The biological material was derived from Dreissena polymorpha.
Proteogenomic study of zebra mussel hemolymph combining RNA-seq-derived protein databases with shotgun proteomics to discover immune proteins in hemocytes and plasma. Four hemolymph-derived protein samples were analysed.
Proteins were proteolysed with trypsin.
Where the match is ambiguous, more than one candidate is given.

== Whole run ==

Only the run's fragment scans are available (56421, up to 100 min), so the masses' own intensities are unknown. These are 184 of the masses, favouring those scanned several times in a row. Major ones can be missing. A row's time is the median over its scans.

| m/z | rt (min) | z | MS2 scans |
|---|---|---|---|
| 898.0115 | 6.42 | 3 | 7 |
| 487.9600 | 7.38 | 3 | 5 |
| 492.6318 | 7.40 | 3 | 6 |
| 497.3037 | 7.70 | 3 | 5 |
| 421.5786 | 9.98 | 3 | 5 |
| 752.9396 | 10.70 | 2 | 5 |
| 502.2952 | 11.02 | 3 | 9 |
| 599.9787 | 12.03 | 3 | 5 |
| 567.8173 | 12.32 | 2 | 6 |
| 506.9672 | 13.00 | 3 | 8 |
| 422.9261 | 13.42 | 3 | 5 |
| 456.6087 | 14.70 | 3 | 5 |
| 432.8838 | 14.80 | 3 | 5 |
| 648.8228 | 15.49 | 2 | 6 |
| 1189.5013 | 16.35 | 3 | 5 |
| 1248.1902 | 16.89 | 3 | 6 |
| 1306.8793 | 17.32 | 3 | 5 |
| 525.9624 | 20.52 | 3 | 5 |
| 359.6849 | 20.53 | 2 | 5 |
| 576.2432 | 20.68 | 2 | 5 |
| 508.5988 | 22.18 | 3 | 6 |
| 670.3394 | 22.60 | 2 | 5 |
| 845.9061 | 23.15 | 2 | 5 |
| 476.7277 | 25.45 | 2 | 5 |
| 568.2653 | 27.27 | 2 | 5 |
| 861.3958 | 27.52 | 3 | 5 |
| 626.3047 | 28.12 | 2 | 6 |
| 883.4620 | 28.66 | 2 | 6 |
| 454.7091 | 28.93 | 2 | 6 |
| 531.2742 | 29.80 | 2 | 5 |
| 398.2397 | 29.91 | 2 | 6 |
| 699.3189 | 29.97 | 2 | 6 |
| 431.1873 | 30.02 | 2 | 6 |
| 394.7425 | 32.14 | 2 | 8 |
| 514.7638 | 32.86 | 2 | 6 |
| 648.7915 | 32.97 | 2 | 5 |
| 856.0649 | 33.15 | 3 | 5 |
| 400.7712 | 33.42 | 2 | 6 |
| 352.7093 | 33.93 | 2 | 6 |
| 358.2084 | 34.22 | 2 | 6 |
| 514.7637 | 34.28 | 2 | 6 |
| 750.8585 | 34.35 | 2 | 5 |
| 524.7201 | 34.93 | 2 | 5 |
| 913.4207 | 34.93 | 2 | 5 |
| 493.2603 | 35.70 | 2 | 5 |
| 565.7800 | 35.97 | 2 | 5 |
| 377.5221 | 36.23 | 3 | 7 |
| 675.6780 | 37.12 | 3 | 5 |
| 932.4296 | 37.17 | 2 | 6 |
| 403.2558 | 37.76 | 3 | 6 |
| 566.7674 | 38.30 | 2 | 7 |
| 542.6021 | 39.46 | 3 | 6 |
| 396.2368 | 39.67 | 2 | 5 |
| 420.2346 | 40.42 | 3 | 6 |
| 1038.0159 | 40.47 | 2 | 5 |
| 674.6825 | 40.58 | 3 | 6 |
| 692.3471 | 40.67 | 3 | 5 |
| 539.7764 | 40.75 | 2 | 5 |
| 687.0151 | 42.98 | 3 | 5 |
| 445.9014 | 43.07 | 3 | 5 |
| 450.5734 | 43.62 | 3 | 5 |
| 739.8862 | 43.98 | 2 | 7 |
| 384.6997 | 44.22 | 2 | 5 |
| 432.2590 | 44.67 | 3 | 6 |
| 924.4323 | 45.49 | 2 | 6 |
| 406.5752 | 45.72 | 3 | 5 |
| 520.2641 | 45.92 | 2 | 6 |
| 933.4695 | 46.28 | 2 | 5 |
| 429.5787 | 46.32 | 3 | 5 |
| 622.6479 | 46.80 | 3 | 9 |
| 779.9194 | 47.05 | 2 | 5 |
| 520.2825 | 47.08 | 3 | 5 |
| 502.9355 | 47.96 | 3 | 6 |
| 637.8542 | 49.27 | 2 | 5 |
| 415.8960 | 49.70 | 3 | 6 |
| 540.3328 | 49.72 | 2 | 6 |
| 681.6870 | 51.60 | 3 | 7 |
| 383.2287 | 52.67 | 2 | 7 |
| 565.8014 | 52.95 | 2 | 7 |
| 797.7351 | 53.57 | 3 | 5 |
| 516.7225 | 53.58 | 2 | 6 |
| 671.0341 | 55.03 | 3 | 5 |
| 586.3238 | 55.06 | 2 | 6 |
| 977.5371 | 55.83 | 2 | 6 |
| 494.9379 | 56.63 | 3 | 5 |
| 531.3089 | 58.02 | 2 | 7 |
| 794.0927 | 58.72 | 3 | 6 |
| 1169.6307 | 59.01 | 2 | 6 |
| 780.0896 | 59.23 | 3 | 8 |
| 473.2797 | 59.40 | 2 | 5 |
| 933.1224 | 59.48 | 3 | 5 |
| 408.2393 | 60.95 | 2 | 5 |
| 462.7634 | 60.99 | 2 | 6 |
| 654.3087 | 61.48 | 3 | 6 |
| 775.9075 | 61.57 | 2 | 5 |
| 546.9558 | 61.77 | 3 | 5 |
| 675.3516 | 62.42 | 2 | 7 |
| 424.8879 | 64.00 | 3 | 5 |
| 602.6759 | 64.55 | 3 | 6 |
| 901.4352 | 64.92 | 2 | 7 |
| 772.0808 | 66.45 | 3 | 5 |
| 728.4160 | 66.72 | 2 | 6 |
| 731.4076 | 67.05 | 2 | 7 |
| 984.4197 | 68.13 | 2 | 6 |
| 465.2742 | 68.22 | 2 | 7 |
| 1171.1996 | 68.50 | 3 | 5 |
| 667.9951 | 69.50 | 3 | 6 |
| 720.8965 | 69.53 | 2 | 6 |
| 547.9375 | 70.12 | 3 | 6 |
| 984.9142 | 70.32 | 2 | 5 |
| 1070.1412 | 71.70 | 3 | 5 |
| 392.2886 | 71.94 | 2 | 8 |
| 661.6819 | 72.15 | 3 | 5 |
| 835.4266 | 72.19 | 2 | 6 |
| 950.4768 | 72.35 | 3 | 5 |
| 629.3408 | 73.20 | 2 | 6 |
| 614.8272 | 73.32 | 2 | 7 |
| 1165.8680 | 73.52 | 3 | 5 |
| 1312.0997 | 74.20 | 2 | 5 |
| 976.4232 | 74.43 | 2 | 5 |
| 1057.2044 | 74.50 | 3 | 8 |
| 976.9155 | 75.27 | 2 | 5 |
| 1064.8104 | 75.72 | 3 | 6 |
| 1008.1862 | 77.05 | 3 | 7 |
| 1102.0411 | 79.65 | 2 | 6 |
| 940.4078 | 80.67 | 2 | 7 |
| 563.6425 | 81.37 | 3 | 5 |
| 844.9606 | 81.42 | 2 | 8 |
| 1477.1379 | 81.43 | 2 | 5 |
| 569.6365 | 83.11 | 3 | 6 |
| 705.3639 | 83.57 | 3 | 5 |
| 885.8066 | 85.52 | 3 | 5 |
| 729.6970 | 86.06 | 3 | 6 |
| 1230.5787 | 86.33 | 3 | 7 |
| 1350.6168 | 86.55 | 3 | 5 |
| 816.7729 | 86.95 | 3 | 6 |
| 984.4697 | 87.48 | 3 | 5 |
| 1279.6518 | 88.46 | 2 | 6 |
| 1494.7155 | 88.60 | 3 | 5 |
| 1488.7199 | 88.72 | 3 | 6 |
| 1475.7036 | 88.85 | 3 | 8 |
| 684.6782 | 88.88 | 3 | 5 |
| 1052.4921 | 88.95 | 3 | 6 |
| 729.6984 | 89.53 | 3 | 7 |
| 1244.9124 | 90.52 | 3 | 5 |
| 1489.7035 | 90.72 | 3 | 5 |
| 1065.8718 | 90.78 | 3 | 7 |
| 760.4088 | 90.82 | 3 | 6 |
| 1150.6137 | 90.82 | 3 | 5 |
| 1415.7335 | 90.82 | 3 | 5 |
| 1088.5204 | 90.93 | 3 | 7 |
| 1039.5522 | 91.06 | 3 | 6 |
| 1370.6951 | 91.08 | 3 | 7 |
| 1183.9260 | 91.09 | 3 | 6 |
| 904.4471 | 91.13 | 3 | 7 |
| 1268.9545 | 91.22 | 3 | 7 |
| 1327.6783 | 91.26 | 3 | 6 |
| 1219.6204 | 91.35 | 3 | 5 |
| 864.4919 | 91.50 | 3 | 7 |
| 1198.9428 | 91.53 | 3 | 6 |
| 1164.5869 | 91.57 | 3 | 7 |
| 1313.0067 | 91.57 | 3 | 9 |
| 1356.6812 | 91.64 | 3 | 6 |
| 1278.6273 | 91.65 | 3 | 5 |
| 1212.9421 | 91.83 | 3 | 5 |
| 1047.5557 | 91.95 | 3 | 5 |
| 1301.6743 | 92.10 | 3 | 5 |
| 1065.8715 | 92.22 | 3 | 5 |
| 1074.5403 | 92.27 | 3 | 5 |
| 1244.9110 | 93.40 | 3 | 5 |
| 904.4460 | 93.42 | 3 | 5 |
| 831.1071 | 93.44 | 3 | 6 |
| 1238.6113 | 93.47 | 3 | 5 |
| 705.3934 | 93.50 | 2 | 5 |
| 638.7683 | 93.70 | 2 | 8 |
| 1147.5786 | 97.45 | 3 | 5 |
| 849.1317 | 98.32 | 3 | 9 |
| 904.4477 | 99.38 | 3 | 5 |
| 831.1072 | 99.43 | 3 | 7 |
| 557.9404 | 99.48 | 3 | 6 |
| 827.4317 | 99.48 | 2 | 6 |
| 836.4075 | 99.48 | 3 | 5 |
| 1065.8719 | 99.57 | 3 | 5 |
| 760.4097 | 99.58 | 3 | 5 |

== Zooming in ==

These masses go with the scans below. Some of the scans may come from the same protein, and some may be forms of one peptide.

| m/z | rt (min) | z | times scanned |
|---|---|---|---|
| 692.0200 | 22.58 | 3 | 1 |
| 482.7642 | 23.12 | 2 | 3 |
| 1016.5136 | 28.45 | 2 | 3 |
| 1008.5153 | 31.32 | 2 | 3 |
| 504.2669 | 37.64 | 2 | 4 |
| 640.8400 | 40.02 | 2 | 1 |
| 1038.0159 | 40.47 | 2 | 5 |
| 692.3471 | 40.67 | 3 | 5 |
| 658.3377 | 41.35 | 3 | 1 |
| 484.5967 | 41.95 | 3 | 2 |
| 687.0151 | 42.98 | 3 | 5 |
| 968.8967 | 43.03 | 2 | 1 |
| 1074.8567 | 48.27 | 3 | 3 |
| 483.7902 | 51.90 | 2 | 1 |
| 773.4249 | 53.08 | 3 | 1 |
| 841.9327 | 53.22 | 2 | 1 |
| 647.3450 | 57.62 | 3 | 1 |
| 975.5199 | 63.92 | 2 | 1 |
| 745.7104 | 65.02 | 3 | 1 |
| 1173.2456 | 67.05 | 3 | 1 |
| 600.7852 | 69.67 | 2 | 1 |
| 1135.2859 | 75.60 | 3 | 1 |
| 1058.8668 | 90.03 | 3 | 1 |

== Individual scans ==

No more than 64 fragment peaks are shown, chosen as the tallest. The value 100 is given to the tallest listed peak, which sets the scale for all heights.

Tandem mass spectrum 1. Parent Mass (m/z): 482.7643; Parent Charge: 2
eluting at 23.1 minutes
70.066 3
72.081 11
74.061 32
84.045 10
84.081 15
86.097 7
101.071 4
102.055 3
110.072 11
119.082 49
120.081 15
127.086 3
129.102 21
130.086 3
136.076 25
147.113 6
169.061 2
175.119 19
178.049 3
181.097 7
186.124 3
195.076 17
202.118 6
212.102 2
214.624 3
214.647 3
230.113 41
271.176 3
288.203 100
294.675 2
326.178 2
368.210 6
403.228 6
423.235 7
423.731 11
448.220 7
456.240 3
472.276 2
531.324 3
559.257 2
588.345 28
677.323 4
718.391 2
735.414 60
Annotation:
74.061	a1
84.045	imm. Q-17
84.081	imm. K-17
86.097	imm. L/I
101.071	imm. Q
120.081	imm. F
175.119	y1
186.124	internal GK
202.118	a2
212.102	b2-18
230.113	b2
271.176	y2-17
288.203	y2
294.675	y5^2
368.210	y6^2
403.228	y3
423.235	y7-18^2
448.220	internal FGKD
531.324	y4
588.345	y5
677.323	b6
718.391	y6-17
735.414	y6
First choice: TQFGKDLR (prob. 99%)

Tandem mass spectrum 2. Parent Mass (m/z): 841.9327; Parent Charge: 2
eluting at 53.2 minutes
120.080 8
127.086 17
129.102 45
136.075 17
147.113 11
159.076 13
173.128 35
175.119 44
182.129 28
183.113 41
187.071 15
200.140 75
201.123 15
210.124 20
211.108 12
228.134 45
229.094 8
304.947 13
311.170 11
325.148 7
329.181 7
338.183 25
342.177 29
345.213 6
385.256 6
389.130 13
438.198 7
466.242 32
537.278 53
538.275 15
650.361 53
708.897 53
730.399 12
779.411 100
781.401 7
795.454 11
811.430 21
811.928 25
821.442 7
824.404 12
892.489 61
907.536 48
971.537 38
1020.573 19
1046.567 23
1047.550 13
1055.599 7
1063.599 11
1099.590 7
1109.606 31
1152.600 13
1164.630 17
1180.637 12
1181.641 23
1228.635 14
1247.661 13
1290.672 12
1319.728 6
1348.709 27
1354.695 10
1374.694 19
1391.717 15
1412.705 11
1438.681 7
Annotation:
159.076	a2
175.119	y1
187.071	b2
385.256	y3
389.130	b4
795.454	y7
1109.606	y10
1180.637	y11
1181.641	y11+i
1391.717	y13-17
First choice: DASDIASNLATTHPIR as its M+1 isotope (prob. 65%); something else (prob. 35%)

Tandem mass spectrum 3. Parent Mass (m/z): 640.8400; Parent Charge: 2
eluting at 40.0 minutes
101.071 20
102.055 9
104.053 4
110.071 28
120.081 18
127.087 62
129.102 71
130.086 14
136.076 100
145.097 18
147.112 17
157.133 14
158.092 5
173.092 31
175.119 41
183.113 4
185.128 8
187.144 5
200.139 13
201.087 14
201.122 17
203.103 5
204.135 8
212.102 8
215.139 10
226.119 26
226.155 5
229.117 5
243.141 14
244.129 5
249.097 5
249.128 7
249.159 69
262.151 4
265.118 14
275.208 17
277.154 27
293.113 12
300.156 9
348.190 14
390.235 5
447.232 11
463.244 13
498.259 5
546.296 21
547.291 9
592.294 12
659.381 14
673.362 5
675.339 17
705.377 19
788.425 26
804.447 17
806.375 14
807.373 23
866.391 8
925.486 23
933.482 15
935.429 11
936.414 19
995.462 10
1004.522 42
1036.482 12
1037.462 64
Annotation:
102.055	imm. E
129.102	y1-18
130.086	y1-17
136.076	imm. Y
147.112	y1
249.159	a2
275.208	y2
277.154	b2
300.156	internal AEV
348.190	b3
390.235	y3
592.294	y5
705.377	y6
804.447	y7
933.482	y8
1004.522	y9
First choice: YLAEVLSDDKK (prob. 99%)

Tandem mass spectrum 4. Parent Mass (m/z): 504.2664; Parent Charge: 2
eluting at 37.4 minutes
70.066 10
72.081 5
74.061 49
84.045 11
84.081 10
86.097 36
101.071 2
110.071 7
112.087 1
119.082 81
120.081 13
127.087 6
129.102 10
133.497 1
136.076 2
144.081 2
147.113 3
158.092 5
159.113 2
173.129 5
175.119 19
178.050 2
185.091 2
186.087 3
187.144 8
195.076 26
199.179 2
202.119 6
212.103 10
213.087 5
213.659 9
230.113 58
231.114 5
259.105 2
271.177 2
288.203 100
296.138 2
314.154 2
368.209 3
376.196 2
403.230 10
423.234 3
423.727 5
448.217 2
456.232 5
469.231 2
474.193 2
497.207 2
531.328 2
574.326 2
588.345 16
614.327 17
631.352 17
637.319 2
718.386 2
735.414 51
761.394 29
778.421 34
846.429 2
Against scan 1, the neutral mass is about 43.00 Da heavier. Shared peaks include scan 1's b2, y1, y2 and y3. Moved by the same mass: that scan's y4 to 574.326, y5 to 631.352, y6 to 778.421.
Annotation:
74.061	a1
84.045	imm. Q-17
86.097	imm. L/I
101.071	imm. Q
112.087	imm. R-17
120.081	imm. F
158.092	y1-17
175.119	y1
202.119	a2
212.103	b2-18
213.087	b2-17
230.113	b2
231.114	b2+i
271.177	y2-17
288.203	y2
376.196	internal FGK[Carbamyl]
403.230	y3
574.326	y4
614.327	y5-17
631.352	y5
761.394	y6-17
778.421	y6
First choice: TQFGK[Carbamyl]DLR (prob. 90%)

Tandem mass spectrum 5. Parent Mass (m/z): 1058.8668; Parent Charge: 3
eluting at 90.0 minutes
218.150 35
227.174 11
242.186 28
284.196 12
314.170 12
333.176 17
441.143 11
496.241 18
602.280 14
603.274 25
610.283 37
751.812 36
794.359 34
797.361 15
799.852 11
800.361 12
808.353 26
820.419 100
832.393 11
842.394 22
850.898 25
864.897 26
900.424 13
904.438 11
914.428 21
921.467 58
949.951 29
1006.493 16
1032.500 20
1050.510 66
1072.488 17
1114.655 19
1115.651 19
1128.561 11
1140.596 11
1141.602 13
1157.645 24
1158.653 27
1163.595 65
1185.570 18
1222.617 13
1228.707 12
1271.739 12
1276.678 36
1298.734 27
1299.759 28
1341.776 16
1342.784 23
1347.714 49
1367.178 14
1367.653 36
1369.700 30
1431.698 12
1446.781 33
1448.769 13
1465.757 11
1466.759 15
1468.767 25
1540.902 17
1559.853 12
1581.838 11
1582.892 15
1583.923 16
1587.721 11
Annotation:
218.150	y2
227.174	internal LL
242.186	internal LK
284.196	internal LVA
314.170	b3
333.176	y3
496.241	y4
603.274	internal PINYD
610.283	y5
751.812	b13^2
808.353	b14^2
820.419	y7
832.393	b7
864.897	b15^2
904.438	y8-17
914.428	b16^2
921.467	y8
949.951	b17^2
1006.493	b18^2
1032.500	y9-18
1050.510	y9
1163.595	y10
1222.617	y22^2
1276.678	y11
1347.714	y12
1446.781	y13
1559.853	y14
First choice: AELKC[Carbamidomethyl]ETSGNFENLLVALLETPINYDAK and a sodium ion in place of a proton (+21.982 Da), position not fixed by the fragments (prob. 90%)

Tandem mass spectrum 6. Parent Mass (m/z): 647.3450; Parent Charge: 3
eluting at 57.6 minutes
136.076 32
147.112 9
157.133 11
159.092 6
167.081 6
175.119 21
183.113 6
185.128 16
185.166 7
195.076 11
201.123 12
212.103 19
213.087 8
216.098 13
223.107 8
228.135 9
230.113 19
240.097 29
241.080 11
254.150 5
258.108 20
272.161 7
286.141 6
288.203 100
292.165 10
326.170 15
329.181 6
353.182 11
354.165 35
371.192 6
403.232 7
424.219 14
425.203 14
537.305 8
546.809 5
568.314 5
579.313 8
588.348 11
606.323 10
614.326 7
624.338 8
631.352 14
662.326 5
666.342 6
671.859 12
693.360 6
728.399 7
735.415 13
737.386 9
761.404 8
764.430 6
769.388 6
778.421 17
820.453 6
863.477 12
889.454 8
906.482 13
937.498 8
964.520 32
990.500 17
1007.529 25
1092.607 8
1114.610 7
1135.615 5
Annotation: nothing assigned
First choice: unassigned

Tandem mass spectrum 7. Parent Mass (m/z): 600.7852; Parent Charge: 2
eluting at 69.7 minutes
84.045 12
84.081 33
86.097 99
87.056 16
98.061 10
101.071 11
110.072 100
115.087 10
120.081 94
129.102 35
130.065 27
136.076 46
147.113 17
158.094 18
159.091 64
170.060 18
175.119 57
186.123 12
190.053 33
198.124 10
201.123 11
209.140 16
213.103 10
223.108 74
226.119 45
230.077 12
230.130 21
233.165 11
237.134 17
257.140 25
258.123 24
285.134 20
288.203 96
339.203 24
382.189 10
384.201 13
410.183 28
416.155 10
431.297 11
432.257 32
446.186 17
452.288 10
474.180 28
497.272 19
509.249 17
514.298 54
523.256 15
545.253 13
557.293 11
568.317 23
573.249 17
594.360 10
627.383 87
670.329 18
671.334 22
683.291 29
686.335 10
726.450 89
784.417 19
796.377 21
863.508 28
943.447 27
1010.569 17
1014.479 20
Annotation:
86.097	imm. L/I
87.056	imm. N
120.081	imm. F
136.076	imm. Y
158.094	y1-17
159.091	imm. W
175.119	y1
230.130	a2
258.123	b2
523.256	y4
683.291	y5
796.377	y6
943.447	y7
1014.479	y8
First choice: WAFLC[Carbamidomethyl]AYNR (prob. 99%)

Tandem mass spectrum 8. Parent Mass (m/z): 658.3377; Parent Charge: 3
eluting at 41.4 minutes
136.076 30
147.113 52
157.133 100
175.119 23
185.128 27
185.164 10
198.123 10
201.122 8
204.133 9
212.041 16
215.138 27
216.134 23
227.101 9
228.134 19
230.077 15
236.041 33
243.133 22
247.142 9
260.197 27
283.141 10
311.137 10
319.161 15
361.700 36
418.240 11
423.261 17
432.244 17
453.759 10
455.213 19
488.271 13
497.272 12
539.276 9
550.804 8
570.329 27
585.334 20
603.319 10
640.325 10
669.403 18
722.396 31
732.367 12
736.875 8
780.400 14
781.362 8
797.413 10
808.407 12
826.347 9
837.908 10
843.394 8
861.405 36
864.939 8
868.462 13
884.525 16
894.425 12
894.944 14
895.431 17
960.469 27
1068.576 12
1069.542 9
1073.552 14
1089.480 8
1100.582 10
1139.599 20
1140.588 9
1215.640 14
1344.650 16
Annotation:
136.076	imm. Y
147.113	y1
157.133	a2
185.128	b2
260.197	y2
423.261	y3
550.804	y9^2
570.329	y4
669.403	y5
736.875	y12^2
780.400	y13^2
837.908	y14^2
884.525	y7
894.944	y15^2
1089.480	b10
1100.582	y9
1215.640	y10
1344.650	y11
First choice: ALNDSKEDSESKVFYLK (prob. 90%)

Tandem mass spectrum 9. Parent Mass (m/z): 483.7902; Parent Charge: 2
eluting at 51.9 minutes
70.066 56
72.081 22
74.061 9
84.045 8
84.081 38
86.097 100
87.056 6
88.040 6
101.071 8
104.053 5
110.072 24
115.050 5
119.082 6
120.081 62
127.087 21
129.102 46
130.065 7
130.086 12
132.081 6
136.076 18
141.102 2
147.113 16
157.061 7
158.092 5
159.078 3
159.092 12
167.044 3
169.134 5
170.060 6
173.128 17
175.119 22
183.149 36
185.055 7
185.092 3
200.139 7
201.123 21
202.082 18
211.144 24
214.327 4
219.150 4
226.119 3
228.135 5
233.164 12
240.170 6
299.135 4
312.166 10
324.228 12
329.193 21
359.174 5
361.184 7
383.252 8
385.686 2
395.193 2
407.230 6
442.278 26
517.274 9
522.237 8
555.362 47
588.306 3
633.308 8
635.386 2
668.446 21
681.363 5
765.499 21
Annotation: nothing assigned
First choice: unassigned

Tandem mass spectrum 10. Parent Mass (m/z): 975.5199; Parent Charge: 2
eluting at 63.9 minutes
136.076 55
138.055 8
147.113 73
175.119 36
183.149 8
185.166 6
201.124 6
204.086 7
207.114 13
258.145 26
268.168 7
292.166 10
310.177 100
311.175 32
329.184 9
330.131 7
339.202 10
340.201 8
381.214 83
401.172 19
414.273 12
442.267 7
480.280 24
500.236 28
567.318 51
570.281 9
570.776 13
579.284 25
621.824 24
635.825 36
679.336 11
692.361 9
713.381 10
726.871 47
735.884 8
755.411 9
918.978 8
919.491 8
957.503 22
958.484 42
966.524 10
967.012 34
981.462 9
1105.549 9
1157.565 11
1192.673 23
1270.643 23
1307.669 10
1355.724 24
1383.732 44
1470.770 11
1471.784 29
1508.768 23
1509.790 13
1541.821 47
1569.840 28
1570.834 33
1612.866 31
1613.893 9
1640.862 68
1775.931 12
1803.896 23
Annotation:
136.076	imm. Y
147.113	y1
201.124	internal LS
258.145	internal SVA
292.166	y2-18
310.177	y2
311.175	b4-18
329.184	b4
381.214	y3
414.273	a5
442.267	b5
480.280	y4
567.318	y5
570.281	b11-18^2
570.776	b11-17^2
579.284	b11^2
635.825	b12^2
692.361	b13^2
726.871	b14-18^2
735.884	b14^2
918.978	y17^2
966.524	precursor-18^2
967.012	precursor-17^2
1157.565	b11
1192.673	y10
1270.643	b12
1355.724	a13
1383.732	b13
1470.770	b14
1508.768	y13
1569.840	b15
1570.834	b15+i
1612.866	a16
1640.862	b16
First choice: LGGTLSNDERNLLSVAYK (prob. 99%)

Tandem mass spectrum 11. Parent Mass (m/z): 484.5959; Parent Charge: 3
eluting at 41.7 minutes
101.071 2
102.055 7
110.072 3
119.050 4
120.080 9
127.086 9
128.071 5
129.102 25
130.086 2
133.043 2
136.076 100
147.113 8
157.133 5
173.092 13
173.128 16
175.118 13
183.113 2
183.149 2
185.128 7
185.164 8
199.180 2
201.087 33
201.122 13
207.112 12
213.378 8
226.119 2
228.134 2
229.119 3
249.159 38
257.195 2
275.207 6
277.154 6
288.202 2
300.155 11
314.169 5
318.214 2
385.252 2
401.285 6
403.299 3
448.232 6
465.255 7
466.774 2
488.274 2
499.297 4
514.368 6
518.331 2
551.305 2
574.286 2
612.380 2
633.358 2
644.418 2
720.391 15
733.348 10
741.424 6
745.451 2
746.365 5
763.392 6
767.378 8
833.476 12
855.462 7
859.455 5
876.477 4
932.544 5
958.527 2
Annotation: nothing assigned
First choice: none found

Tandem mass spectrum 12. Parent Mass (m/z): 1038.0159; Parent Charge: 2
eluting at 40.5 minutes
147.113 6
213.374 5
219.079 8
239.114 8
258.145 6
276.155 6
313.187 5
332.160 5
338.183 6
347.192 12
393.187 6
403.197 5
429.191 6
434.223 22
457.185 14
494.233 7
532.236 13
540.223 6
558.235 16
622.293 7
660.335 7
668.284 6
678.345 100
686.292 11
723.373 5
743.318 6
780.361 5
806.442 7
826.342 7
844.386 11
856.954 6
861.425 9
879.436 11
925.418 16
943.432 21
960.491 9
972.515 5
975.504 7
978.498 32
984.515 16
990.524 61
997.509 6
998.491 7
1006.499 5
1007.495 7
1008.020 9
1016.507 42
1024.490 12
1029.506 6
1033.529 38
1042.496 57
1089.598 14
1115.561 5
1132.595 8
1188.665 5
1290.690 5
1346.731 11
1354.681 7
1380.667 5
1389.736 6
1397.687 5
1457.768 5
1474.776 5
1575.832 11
Annotation:
147.113	y1
219.079	b2
239.114	internal TH
258.145	y2-18
276.155	y2
332.160	internal PFS
347.192	y3
393.187	b4-64
403.197	internal PFSA
429.191	a4
434.223	y4
457.185	b4
494.233	b5-64
532.236	internal PFSAE
540.223	b5-18
558.235	b5
622.293	b6-64
660.335	y6-18
668.284	b6-18
678.345	y6
686.292	b6
743.318	b7
780.361	b8-64
826.342	b8-18
879.436	b9-64
925.418	b9-18
943.432	b9
978.498	b10-64
1016.507	y9-17
1024.490	b10-18
1029.506	precursor-17^2
1033.529	y9
1042.496	b10
1132.595	y10
1380.667	b13-17
1389.736	y13
1397.687	b13
First choice: M[Oxidation]ATHTQGTVVPSK[Carbamyl]PFSAEK (prob. 85%); something else (prob. 15%)

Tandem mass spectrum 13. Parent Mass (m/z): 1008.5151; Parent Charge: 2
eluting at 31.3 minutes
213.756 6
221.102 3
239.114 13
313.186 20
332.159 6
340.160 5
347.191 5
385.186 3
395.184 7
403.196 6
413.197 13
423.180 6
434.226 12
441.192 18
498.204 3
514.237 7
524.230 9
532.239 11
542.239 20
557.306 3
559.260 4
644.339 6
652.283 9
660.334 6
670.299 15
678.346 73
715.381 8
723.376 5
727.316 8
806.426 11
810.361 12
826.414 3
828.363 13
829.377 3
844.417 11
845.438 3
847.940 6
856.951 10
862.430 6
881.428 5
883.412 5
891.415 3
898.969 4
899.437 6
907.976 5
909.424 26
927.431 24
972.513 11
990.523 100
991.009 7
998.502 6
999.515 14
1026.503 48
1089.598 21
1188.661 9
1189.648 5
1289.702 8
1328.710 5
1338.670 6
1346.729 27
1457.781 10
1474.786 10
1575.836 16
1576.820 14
Against scan 12, this peptide measures about 59.00 Da lighter. Shared peaks include that scan's y3, y4 and y6. Moved by the same mass: scan 12's b13 to 1338.670.
Annotation:
221.102	internal TH-18
239.114	internal TH
313.186	internal PSK
332.159	internal PFS
340.160	internal THT
347.191	y3
403.196	internal PFSA
413.197	a4
423.180	b4-18
434.226	y4
441.192	b4
524.230	b5-18
532.239	internal PFSAE
542.239	b5
557.306	internal PSKPF
644.339	internal PSKPFS
652.283	b6-18
660.334	y6-18
670.299	b6
678.346	y6
727.316	b7
806.426	y7
810.361	b8-18
826.414	b16-18^2
828.363	b8
847.940	y16-18^2
856.951	y16^2
862.430	b17-17^2
898.969	y17-17^2
899.437	a9
909.424	b9-18
927.431	b9
972.513	y9-18
990.523	y9
998.502	a10
999.515	precursor-18^2
1026.503	b10
1089.598	y10
1188.661	y11
1289.702	y12
1328.710	y13-18
1338.670	b13
1346.729	y13
1457.781	y14-17
1474.786	y14
1575.836	y15
First choice: MATHTQGTVVPSKPFSAEK (prob. 99%)

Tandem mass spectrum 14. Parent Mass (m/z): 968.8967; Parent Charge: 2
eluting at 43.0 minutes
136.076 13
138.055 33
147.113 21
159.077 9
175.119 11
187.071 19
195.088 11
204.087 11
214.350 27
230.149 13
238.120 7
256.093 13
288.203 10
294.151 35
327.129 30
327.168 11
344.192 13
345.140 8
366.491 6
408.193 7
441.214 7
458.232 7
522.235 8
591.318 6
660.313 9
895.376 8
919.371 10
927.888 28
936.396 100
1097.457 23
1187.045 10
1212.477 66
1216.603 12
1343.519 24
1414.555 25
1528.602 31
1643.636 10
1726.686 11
Annotation:
136.076	imm. Y
147.113	y1
230.149	y2-64
294.151	y2
344.192	y3-64
408.193	y3
522.235	y4
660.313	y6-64
936.396	precursor-64^2
1097.457	b9
1212.477	b10
1343.519	b11
1414.555	b12
1528.602	b13
First choice: FGEDAERYEDMANNM[Oxidation]K as its M+1 isotope (prob. 90%)

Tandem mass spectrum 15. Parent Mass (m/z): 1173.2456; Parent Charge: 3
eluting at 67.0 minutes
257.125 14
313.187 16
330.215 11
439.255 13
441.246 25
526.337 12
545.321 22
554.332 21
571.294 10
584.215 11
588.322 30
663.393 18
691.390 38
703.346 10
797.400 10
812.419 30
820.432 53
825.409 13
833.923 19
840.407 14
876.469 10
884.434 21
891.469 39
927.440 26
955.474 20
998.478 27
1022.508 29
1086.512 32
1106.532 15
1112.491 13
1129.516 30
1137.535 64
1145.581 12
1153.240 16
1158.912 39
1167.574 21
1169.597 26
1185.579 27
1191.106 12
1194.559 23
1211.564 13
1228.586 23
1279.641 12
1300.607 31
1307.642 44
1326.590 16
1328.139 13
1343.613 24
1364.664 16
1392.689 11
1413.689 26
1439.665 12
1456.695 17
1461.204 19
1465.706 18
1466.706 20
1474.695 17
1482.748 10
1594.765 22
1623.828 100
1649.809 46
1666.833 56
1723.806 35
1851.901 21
Annotation:
257.125	internal QQ
313.187	b3
439.255	internal PIID
441.246	b4
526.337	a5
554.332	b5
571.294	y4-17
588.322	y4
663.393	a6
691.390	b6
703.346	y5
820.432	b7
825.409	y14-17^2
833.923	y14^2
840.407	y6
891.469	b8
927.440	y7
998.478	y8
1022.508	b9
1112.491	y9-17
1129.516	y9
1137.535	b10
1145.581	b21^2
1167.574	precursor-17^3
1191.106	y21^2
1194.559	b11
1211.564	y10-17
1228.586	y10
1279.641	a12
1307.642	b12
1326.590	y11-17
1343.613	y11
1364.664	b13
1439.665	y12-17
1456.695	y12
1465.706	b14
1466.706	b14+i
1594.765	b15
1649.809	y14-17
1666.833	y14
1723.806	b16
1851.901	b17
First choice: LAQQLHEAMDGLGTEEKPIIDVMASHDNK[Carbamyl]QR (prob. 90%)

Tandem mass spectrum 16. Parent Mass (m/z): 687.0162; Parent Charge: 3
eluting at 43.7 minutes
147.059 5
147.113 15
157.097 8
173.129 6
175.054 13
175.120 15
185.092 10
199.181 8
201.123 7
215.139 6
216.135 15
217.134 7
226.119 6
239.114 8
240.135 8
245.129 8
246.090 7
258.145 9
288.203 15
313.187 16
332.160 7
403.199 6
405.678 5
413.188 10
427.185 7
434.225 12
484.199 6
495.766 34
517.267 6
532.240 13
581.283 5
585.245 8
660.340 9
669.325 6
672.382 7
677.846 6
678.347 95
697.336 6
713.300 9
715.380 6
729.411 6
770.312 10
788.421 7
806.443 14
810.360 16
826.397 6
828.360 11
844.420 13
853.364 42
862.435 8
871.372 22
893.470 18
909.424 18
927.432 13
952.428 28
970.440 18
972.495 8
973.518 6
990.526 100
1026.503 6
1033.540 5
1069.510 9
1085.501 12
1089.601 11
Against scan 12, the neutral mass is about 15.99 Da lighter. The peaks in common include scan 12's y1, y4 and y6.
Annotation:
147.059	a1
147.113	y1
157.097	internal PS-28
173.129	internal TV-28
175.054	b1
185.092	internal PS
201.123	internal TV
216.135	internal SK
217.134	internal PF-28
239.114	internal TH
245.129	internal PF
246.090	b2
258.145	y2-18
313.187	internal PSK
332.160	internal PFS
403.199	internal PFSA
427.185	b8-18^2
434.225	y4
484.199	b4
495.766	y9^2
532.240	internal PFSAE
585.245	b5
660.340	y6-18
678.347	y6
713.300	b6
788.421	y15^2
806.443	y7
853.364	b8-18
871.372	b8
893.470	y8
952.428	b9-18
970.440	b9
990.526	y9
1069.510	b10
1089.601	y10
First choice: [Carbamyl]-MATHTQGTVVPSKPFSAEK (prob. 90%)

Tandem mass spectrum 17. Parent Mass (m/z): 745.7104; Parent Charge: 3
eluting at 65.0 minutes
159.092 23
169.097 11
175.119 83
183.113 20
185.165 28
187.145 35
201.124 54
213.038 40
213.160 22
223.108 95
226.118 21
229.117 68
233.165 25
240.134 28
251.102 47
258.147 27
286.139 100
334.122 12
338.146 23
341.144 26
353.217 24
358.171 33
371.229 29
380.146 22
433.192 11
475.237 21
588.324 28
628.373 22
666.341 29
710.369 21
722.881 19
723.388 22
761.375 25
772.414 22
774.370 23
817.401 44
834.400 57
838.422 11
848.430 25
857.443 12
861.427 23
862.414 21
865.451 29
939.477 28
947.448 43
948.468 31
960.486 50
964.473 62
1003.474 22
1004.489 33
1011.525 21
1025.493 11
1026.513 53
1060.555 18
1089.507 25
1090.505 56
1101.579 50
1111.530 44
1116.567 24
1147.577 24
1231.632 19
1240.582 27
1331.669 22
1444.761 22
Annotation:
159.092	imm. W
175.119	y1
338.146	b3
761.375	y14-17^2
848.430	y8
939.477	y17-18^2
1101.579	y11
First choice: EAHMILWNHPGVDVTGMVAR as its M+2 isotope (prob. 30%); something else (prob. 70%)

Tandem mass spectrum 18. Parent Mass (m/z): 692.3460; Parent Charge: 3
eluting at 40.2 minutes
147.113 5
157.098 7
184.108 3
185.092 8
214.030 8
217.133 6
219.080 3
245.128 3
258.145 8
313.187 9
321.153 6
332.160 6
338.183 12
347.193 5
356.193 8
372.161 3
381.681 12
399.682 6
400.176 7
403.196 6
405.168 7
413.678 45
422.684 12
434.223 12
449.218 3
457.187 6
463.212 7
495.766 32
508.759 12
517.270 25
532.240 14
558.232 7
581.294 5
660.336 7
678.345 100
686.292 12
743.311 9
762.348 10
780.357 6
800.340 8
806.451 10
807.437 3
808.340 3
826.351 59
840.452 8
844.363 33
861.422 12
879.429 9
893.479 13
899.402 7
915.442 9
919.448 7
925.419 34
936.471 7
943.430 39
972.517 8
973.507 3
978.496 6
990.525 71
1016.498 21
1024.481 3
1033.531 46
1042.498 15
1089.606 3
The same neutral mass as scan 12, at another charge and at about the same time. Shared peaks include scan 12's b7, b9, b10, y1, y3, y4, y6 and y9.
Annotation:
147.113	y1
157.098	internal PS-28
185.092	internal PS
217.133	internal PF-28
219.080	b2
245.128	internal PF
258.145	y2-18
332.160	internal PFS
338.183	internal PSK[Carbamyl]-18
347.193	y3
356.193	internal PSK[Carbamyl]
372.161	b7^2
403.196	internal PFSA
413.678	b8-18^2
422.684	b8^2
434.223	y4
457.187	b4
463.212	b9-18^2
508.759	y9-17^2
517.270	y9^2
532.240	internal PFSAE
558.232	b5
581.294	y5
660.336	y6-18
678.345	y6
686.292	b6
743.311	b7
826.351	b8-18
844.363	b8
879.429	b9-64
919.448	y8-17
925.419	b9-18
936.471	y8
943.430	b9
978.496	b10-64
1016.498	y9-17
1024.481	b10-18
1033.531	y9
1042.498	b10
First choice: M[Oxidation]ATHTQGTVVPSK[Carbamyl]PFSAEK (prob. 90%)

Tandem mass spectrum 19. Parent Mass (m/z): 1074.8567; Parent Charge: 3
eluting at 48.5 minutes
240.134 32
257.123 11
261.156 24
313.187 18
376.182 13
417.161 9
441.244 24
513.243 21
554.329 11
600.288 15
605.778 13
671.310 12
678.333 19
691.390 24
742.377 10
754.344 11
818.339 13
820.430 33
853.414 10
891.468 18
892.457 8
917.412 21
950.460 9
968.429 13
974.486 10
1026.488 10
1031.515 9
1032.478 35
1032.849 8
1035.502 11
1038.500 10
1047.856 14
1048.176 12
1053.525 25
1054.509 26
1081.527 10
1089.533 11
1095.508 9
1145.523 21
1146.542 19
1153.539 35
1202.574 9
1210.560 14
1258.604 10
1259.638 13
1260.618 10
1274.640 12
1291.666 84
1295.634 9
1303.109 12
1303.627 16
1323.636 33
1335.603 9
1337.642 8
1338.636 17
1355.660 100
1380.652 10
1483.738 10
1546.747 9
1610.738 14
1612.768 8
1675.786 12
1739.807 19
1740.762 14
Relative to scan 15, the neutral mass is about 295.17 Da lighter. Recurring here: that scan's b3, b4, b5, b6, b7 and b8.
Annotation:
257.123	y4^2
261.156	y2
313.187	b3
376.182	y3
417.161	internal GTEE
441.244	b4
513.243	y4
554.329	b5
605.778	b11^2
671.310	y6
678.333	y12^2
691.390	b6
742.377	y13^2
754.344	y7-64
818.339	y7
820.430	b7
853.414	y8-64
891.468	b8
917.412	y8
950.460	y17^2
1035.502	y19^2
1038.500	b9
1081.527	y10-64
1089.533	b10-64
1145.523	y10
1153.539	b10
1210.560	b11
1258.604	y11
1259.638	b12-64
1291.666	y12-64
1295.634	a12
1303.627	b24-17^2
1323.636	b12
1337.642	y12-18
1338.636	y12-17
1355.660	y12
1380.652	b13
1483.738	y13
1546.747	b15-64
1610.738	b15
1675.786	b16-64
1739.807	b16
First choice: LAQQLHEAM[Oxidation]DGLGTEEKPIIDVM[Oxidation]ASHDNK (prob. 99%)

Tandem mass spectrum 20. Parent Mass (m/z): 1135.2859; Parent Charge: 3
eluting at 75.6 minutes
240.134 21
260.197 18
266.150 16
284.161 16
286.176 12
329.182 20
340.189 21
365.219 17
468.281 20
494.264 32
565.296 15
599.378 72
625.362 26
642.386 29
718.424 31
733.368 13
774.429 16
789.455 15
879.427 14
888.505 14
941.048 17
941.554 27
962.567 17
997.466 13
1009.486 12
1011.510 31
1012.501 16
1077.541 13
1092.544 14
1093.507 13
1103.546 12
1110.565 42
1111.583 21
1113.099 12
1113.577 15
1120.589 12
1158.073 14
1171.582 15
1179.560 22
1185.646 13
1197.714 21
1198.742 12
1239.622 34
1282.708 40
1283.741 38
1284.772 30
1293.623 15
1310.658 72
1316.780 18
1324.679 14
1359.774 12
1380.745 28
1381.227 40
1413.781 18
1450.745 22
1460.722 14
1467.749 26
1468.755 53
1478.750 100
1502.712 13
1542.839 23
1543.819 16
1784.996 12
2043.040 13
Annotation: nothing assigned
First choice: unassigned

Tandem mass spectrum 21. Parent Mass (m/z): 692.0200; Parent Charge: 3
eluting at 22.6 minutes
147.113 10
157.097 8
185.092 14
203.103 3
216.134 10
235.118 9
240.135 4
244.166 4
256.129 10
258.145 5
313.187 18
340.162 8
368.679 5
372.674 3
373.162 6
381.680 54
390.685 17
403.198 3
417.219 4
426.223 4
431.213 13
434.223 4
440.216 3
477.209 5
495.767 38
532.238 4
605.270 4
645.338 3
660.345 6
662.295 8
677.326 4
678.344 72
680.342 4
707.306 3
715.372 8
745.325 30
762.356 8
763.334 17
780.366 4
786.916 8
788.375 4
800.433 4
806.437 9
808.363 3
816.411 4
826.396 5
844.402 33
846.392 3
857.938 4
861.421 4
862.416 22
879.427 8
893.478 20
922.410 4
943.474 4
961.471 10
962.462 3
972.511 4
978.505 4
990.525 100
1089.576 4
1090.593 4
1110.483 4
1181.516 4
Relative to scan 18, the neutral mass is about 0.98 Da lighter. Shared peaks include that scan's y1, y4 and y6.
Annotation:
147.113	y1
258.145	y2-18
313.187	internal PSK
340.162	internal THT
403.198	internal PFSA
434.223	y4
495.767	y9^2
532.238	internal PFSAE
678.344	y6
806.437	y7
893.478	y8
972.511	y9-18
990.525	y9
1089.576	y10
First choice: [Acetyl]-M[Oxidation]ATHTQGTVVPSKPFSAEK (prob. 90%)

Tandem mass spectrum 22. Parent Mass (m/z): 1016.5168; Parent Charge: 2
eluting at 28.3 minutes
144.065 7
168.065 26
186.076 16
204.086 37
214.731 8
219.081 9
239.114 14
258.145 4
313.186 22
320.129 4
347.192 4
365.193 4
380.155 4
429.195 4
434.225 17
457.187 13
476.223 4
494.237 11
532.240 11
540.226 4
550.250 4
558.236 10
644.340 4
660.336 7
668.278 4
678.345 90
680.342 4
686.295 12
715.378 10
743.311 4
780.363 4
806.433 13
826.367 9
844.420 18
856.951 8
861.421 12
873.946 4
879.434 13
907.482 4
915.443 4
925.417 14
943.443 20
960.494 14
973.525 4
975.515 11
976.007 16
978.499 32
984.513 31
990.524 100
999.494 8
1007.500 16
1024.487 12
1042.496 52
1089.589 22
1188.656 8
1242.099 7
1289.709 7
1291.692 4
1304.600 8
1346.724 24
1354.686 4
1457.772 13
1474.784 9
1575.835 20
Against scan 13, this peptide measures about 16.00 Da heavier. The peaks in common include that scan's y9, y10, y11, y12, y13, y14, y15 and y16^2. Moved by the same mass: scan 13's b4 to 457.187, b5 to 558.236, b6 to 686.295, b7 to 743.311, b9 to 943.443.
Annotation:
219.081	b2
239.114	internal TH
258.145	y2-18
313.186	internal PSK
320.129	b3
347.192	y3
434.225	y4
457.187	b4
494.237	b5-64
532.240	internal PFSAE
540.226	b5-18
558.236	b5
644.340	internal PSKPFS
660.336	y6-18
668.278	b6-18
678.345	y6
686.295	b6
743.311	b7
780.363	b8-64
806.433	y7
826.367	b8-18
856.951	y16^2
879.434	b9-64
907.482	y17^2
925.417	b9-18
943.443	b9
978.499	b10-64
984.513	precursor-64^2
990.524	y9
1007.500	precursor-18^2
1024.487	b10-18
1042.496	b10
1089.589	y10
1188.656	y11
1289.709	y12
1346.724	y13
1354.686	b13
1457.772	y14-17
1474.784	y14
1575.835	y15
First choice: M[Oxidation]ATHTQGTVVPSKPFSAEK (prob. 99%)

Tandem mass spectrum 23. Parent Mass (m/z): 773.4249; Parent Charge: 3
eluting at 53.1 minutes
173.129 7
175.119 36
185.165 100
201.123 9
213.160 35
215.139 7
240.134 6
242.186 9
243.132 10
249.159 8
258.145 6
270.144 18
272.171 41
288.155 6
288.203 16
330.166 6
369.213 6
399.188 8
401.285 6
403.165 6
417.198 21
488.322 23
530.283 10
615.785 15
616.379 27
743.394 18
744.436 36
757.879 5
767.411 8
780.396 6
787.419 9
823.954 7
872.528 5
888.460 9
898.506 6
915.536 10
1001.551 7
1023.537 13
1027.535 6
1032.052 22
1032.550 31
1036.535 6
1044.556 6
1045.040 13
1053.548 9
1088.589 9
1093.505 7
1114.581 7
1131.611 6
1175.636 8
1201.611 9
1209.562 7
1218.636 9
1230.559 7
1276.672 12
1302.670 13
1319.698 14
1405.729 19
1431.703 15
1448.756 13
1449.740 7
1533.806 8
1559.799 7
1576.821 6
Annotation:
173.129	internal IS-28
175.119	y1
185.165	a2
201.123	internal IS
213.160	b2
215.139	internal IE-28
240.134	internal KE-18
242.186	internal LK
243.132	internal IE
258.145	internal KE
270.144	internal ISS-18
288.155	internal ISS
288.203	y2
330.166	internal SIE
369.213	b4-18
401.285	y3
417.198	internal SSIE
488.322	y4
616.379	y5
744.436	y6
767.411	precursor-18^3
780.396	y13-17^2
898.506	y7-17
915.536	y7
1027.535	y8-17
1044.556	y18-18^2
1045.040	y18-17^2
1053.548	y18^2
1114.581	y9-17
1131.611	y9
1201.611	y10-17
1218.636	y10
1302.670	y11-17
1319.698	y11
1431.703	y12-17
1448.756	y12
1559.799	y13-17
1576.821	y13
First choice: VISSIELKETSSEK[Carbamyl]QQSIIR (prob. 75%); VISSIELK[Carbamyl]ETSSEKQQSIIR (prob. 5%); something else (prob. 20%)

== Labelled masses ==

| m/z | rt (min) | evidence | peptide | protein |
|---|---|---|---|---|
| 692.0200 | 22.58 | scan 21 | [Acetyl]-M[Oxidation]ATHTQGTVVPSKPFSAEK | Annexin (A0A9D4R6A9) |
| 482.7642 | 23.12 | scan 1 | TQFGKDLR | Annexin (A0A9D4R6A9) |
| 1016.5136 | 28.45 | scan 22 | M[Oxidation]ATHTQGTVVPSKPFSAEK | Annexin (A0A9D4R6A9) |
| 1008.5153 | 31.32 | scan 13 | MATHTQGTVVPSKPFSAEK | Annexin (A0A9D4R6A9) |
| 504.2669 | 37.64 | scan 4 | TQFGK[Carbamyl]DLR | Annexin (A0A9D4R6A9) |
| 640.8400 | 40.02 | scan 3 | YLAEVLSDDKK | 14-3-3 domain-containing protein (A0A9D3YH81) |
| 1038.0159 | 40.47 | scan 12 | M[Oxidation]ATHTQGTVVPSK[Carbamyl]PFSAEK | Annexin (A0A9D4R6A9) |
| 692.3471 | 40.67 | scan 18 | M[Oxidation]ATHTQGTVVPSK[Carbamyl]PFSAEK | Annexin (A0A9D4R6A9) |
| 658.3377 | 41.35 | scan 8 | ALNDSKEDSESKVFYLK | 14-3-3 domain-containing protein (A0A9D3YH81) |
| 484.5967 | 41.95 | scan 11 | not assigned | - |
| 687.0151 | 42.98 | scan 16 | [Carbamyl]-MATHTQGTVVPSKPFSAEK | Annexin (A0A9D4R6A9) |
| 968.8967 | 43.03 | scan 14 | FGEDAERYEDMANNM[Oxidation]K as its M+1 isotope | 14-3-3 domain-containing protein (A0A9D3YH81) |
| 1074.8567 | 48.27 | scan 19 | LAQQLHEAM[Oxidation]DGLGTEEKPIIDVM[Oxidation]ASHDNK | Annexin (A0A9D4R6A9) |
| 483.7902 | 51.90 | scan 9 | not assigned | - |
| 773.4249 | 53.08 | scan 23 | VISSIELKETSSEK[Carbamyl]QQSIIR (uncertain) | 14-3-3 domain-containing protein (A0A9D3YH81), if the peptide is right |
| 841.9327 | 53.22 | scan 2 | DASDIASNLATTHPIR as its M+1 isotope (uncertain) | 14-3-3 domain-containing protein (A0A9D3YH81), if the peptide is right |
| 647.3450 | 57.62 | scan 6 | not assigned | - |
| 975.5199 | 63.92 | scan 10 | LGGTLSNDERNLLSVAYK | 14-3-3 domain-containing protein (A0A9D3YH81) |
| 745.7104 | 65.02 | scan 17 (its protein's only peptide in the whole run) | EAHMILWNHPGVDVTGMVAR as its M+2 isotope (only a guess) | Uncharacterized protein (A0A9D4FAR2), if the peptide is right (rests on one peptide) |
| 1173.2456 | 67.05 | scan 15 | LAQQLHEAMDGLGTEEKPIIDVMASHDNK[Carbamyl]QR | Annexin (A0A9D4R6A9) |
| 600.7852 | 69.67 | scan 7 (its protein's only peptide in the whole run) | WAFLC[Carbamidomethyl]AYNR | Uncharacterized protein (A0A9D4FAR2) (rests on one peptide) |
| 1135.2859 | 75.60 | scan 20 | not assigned | - |
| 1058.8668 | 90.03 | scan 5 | AELKC[Carbamidomethyl]ETSGNFENLLVALLETPINYDAK with a sodium ion in place of a proton (+21.982 Da) (unlocalised) | Annexin (A0A9D4R6A9) |

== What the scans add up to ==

- Scans 1, 4, 5, 12, 13, 15, 16, 18, 19, 21 and 22: 5 peptides of Annexin (DPMN_098065, A0A9D4R6A9). These scans cover residues 10-59 and 68-103 of its 328 residues.
- Scans 3, 8, 10 and 14: 4 peptides of 14-3-3 domain-containing protein (DPMN_086258, A0A9D3YH81). These scans cover residues 13-28, 33-50, 109-125 and 133-143 of its 247 residues. Scans 2 and 23 may belong here too.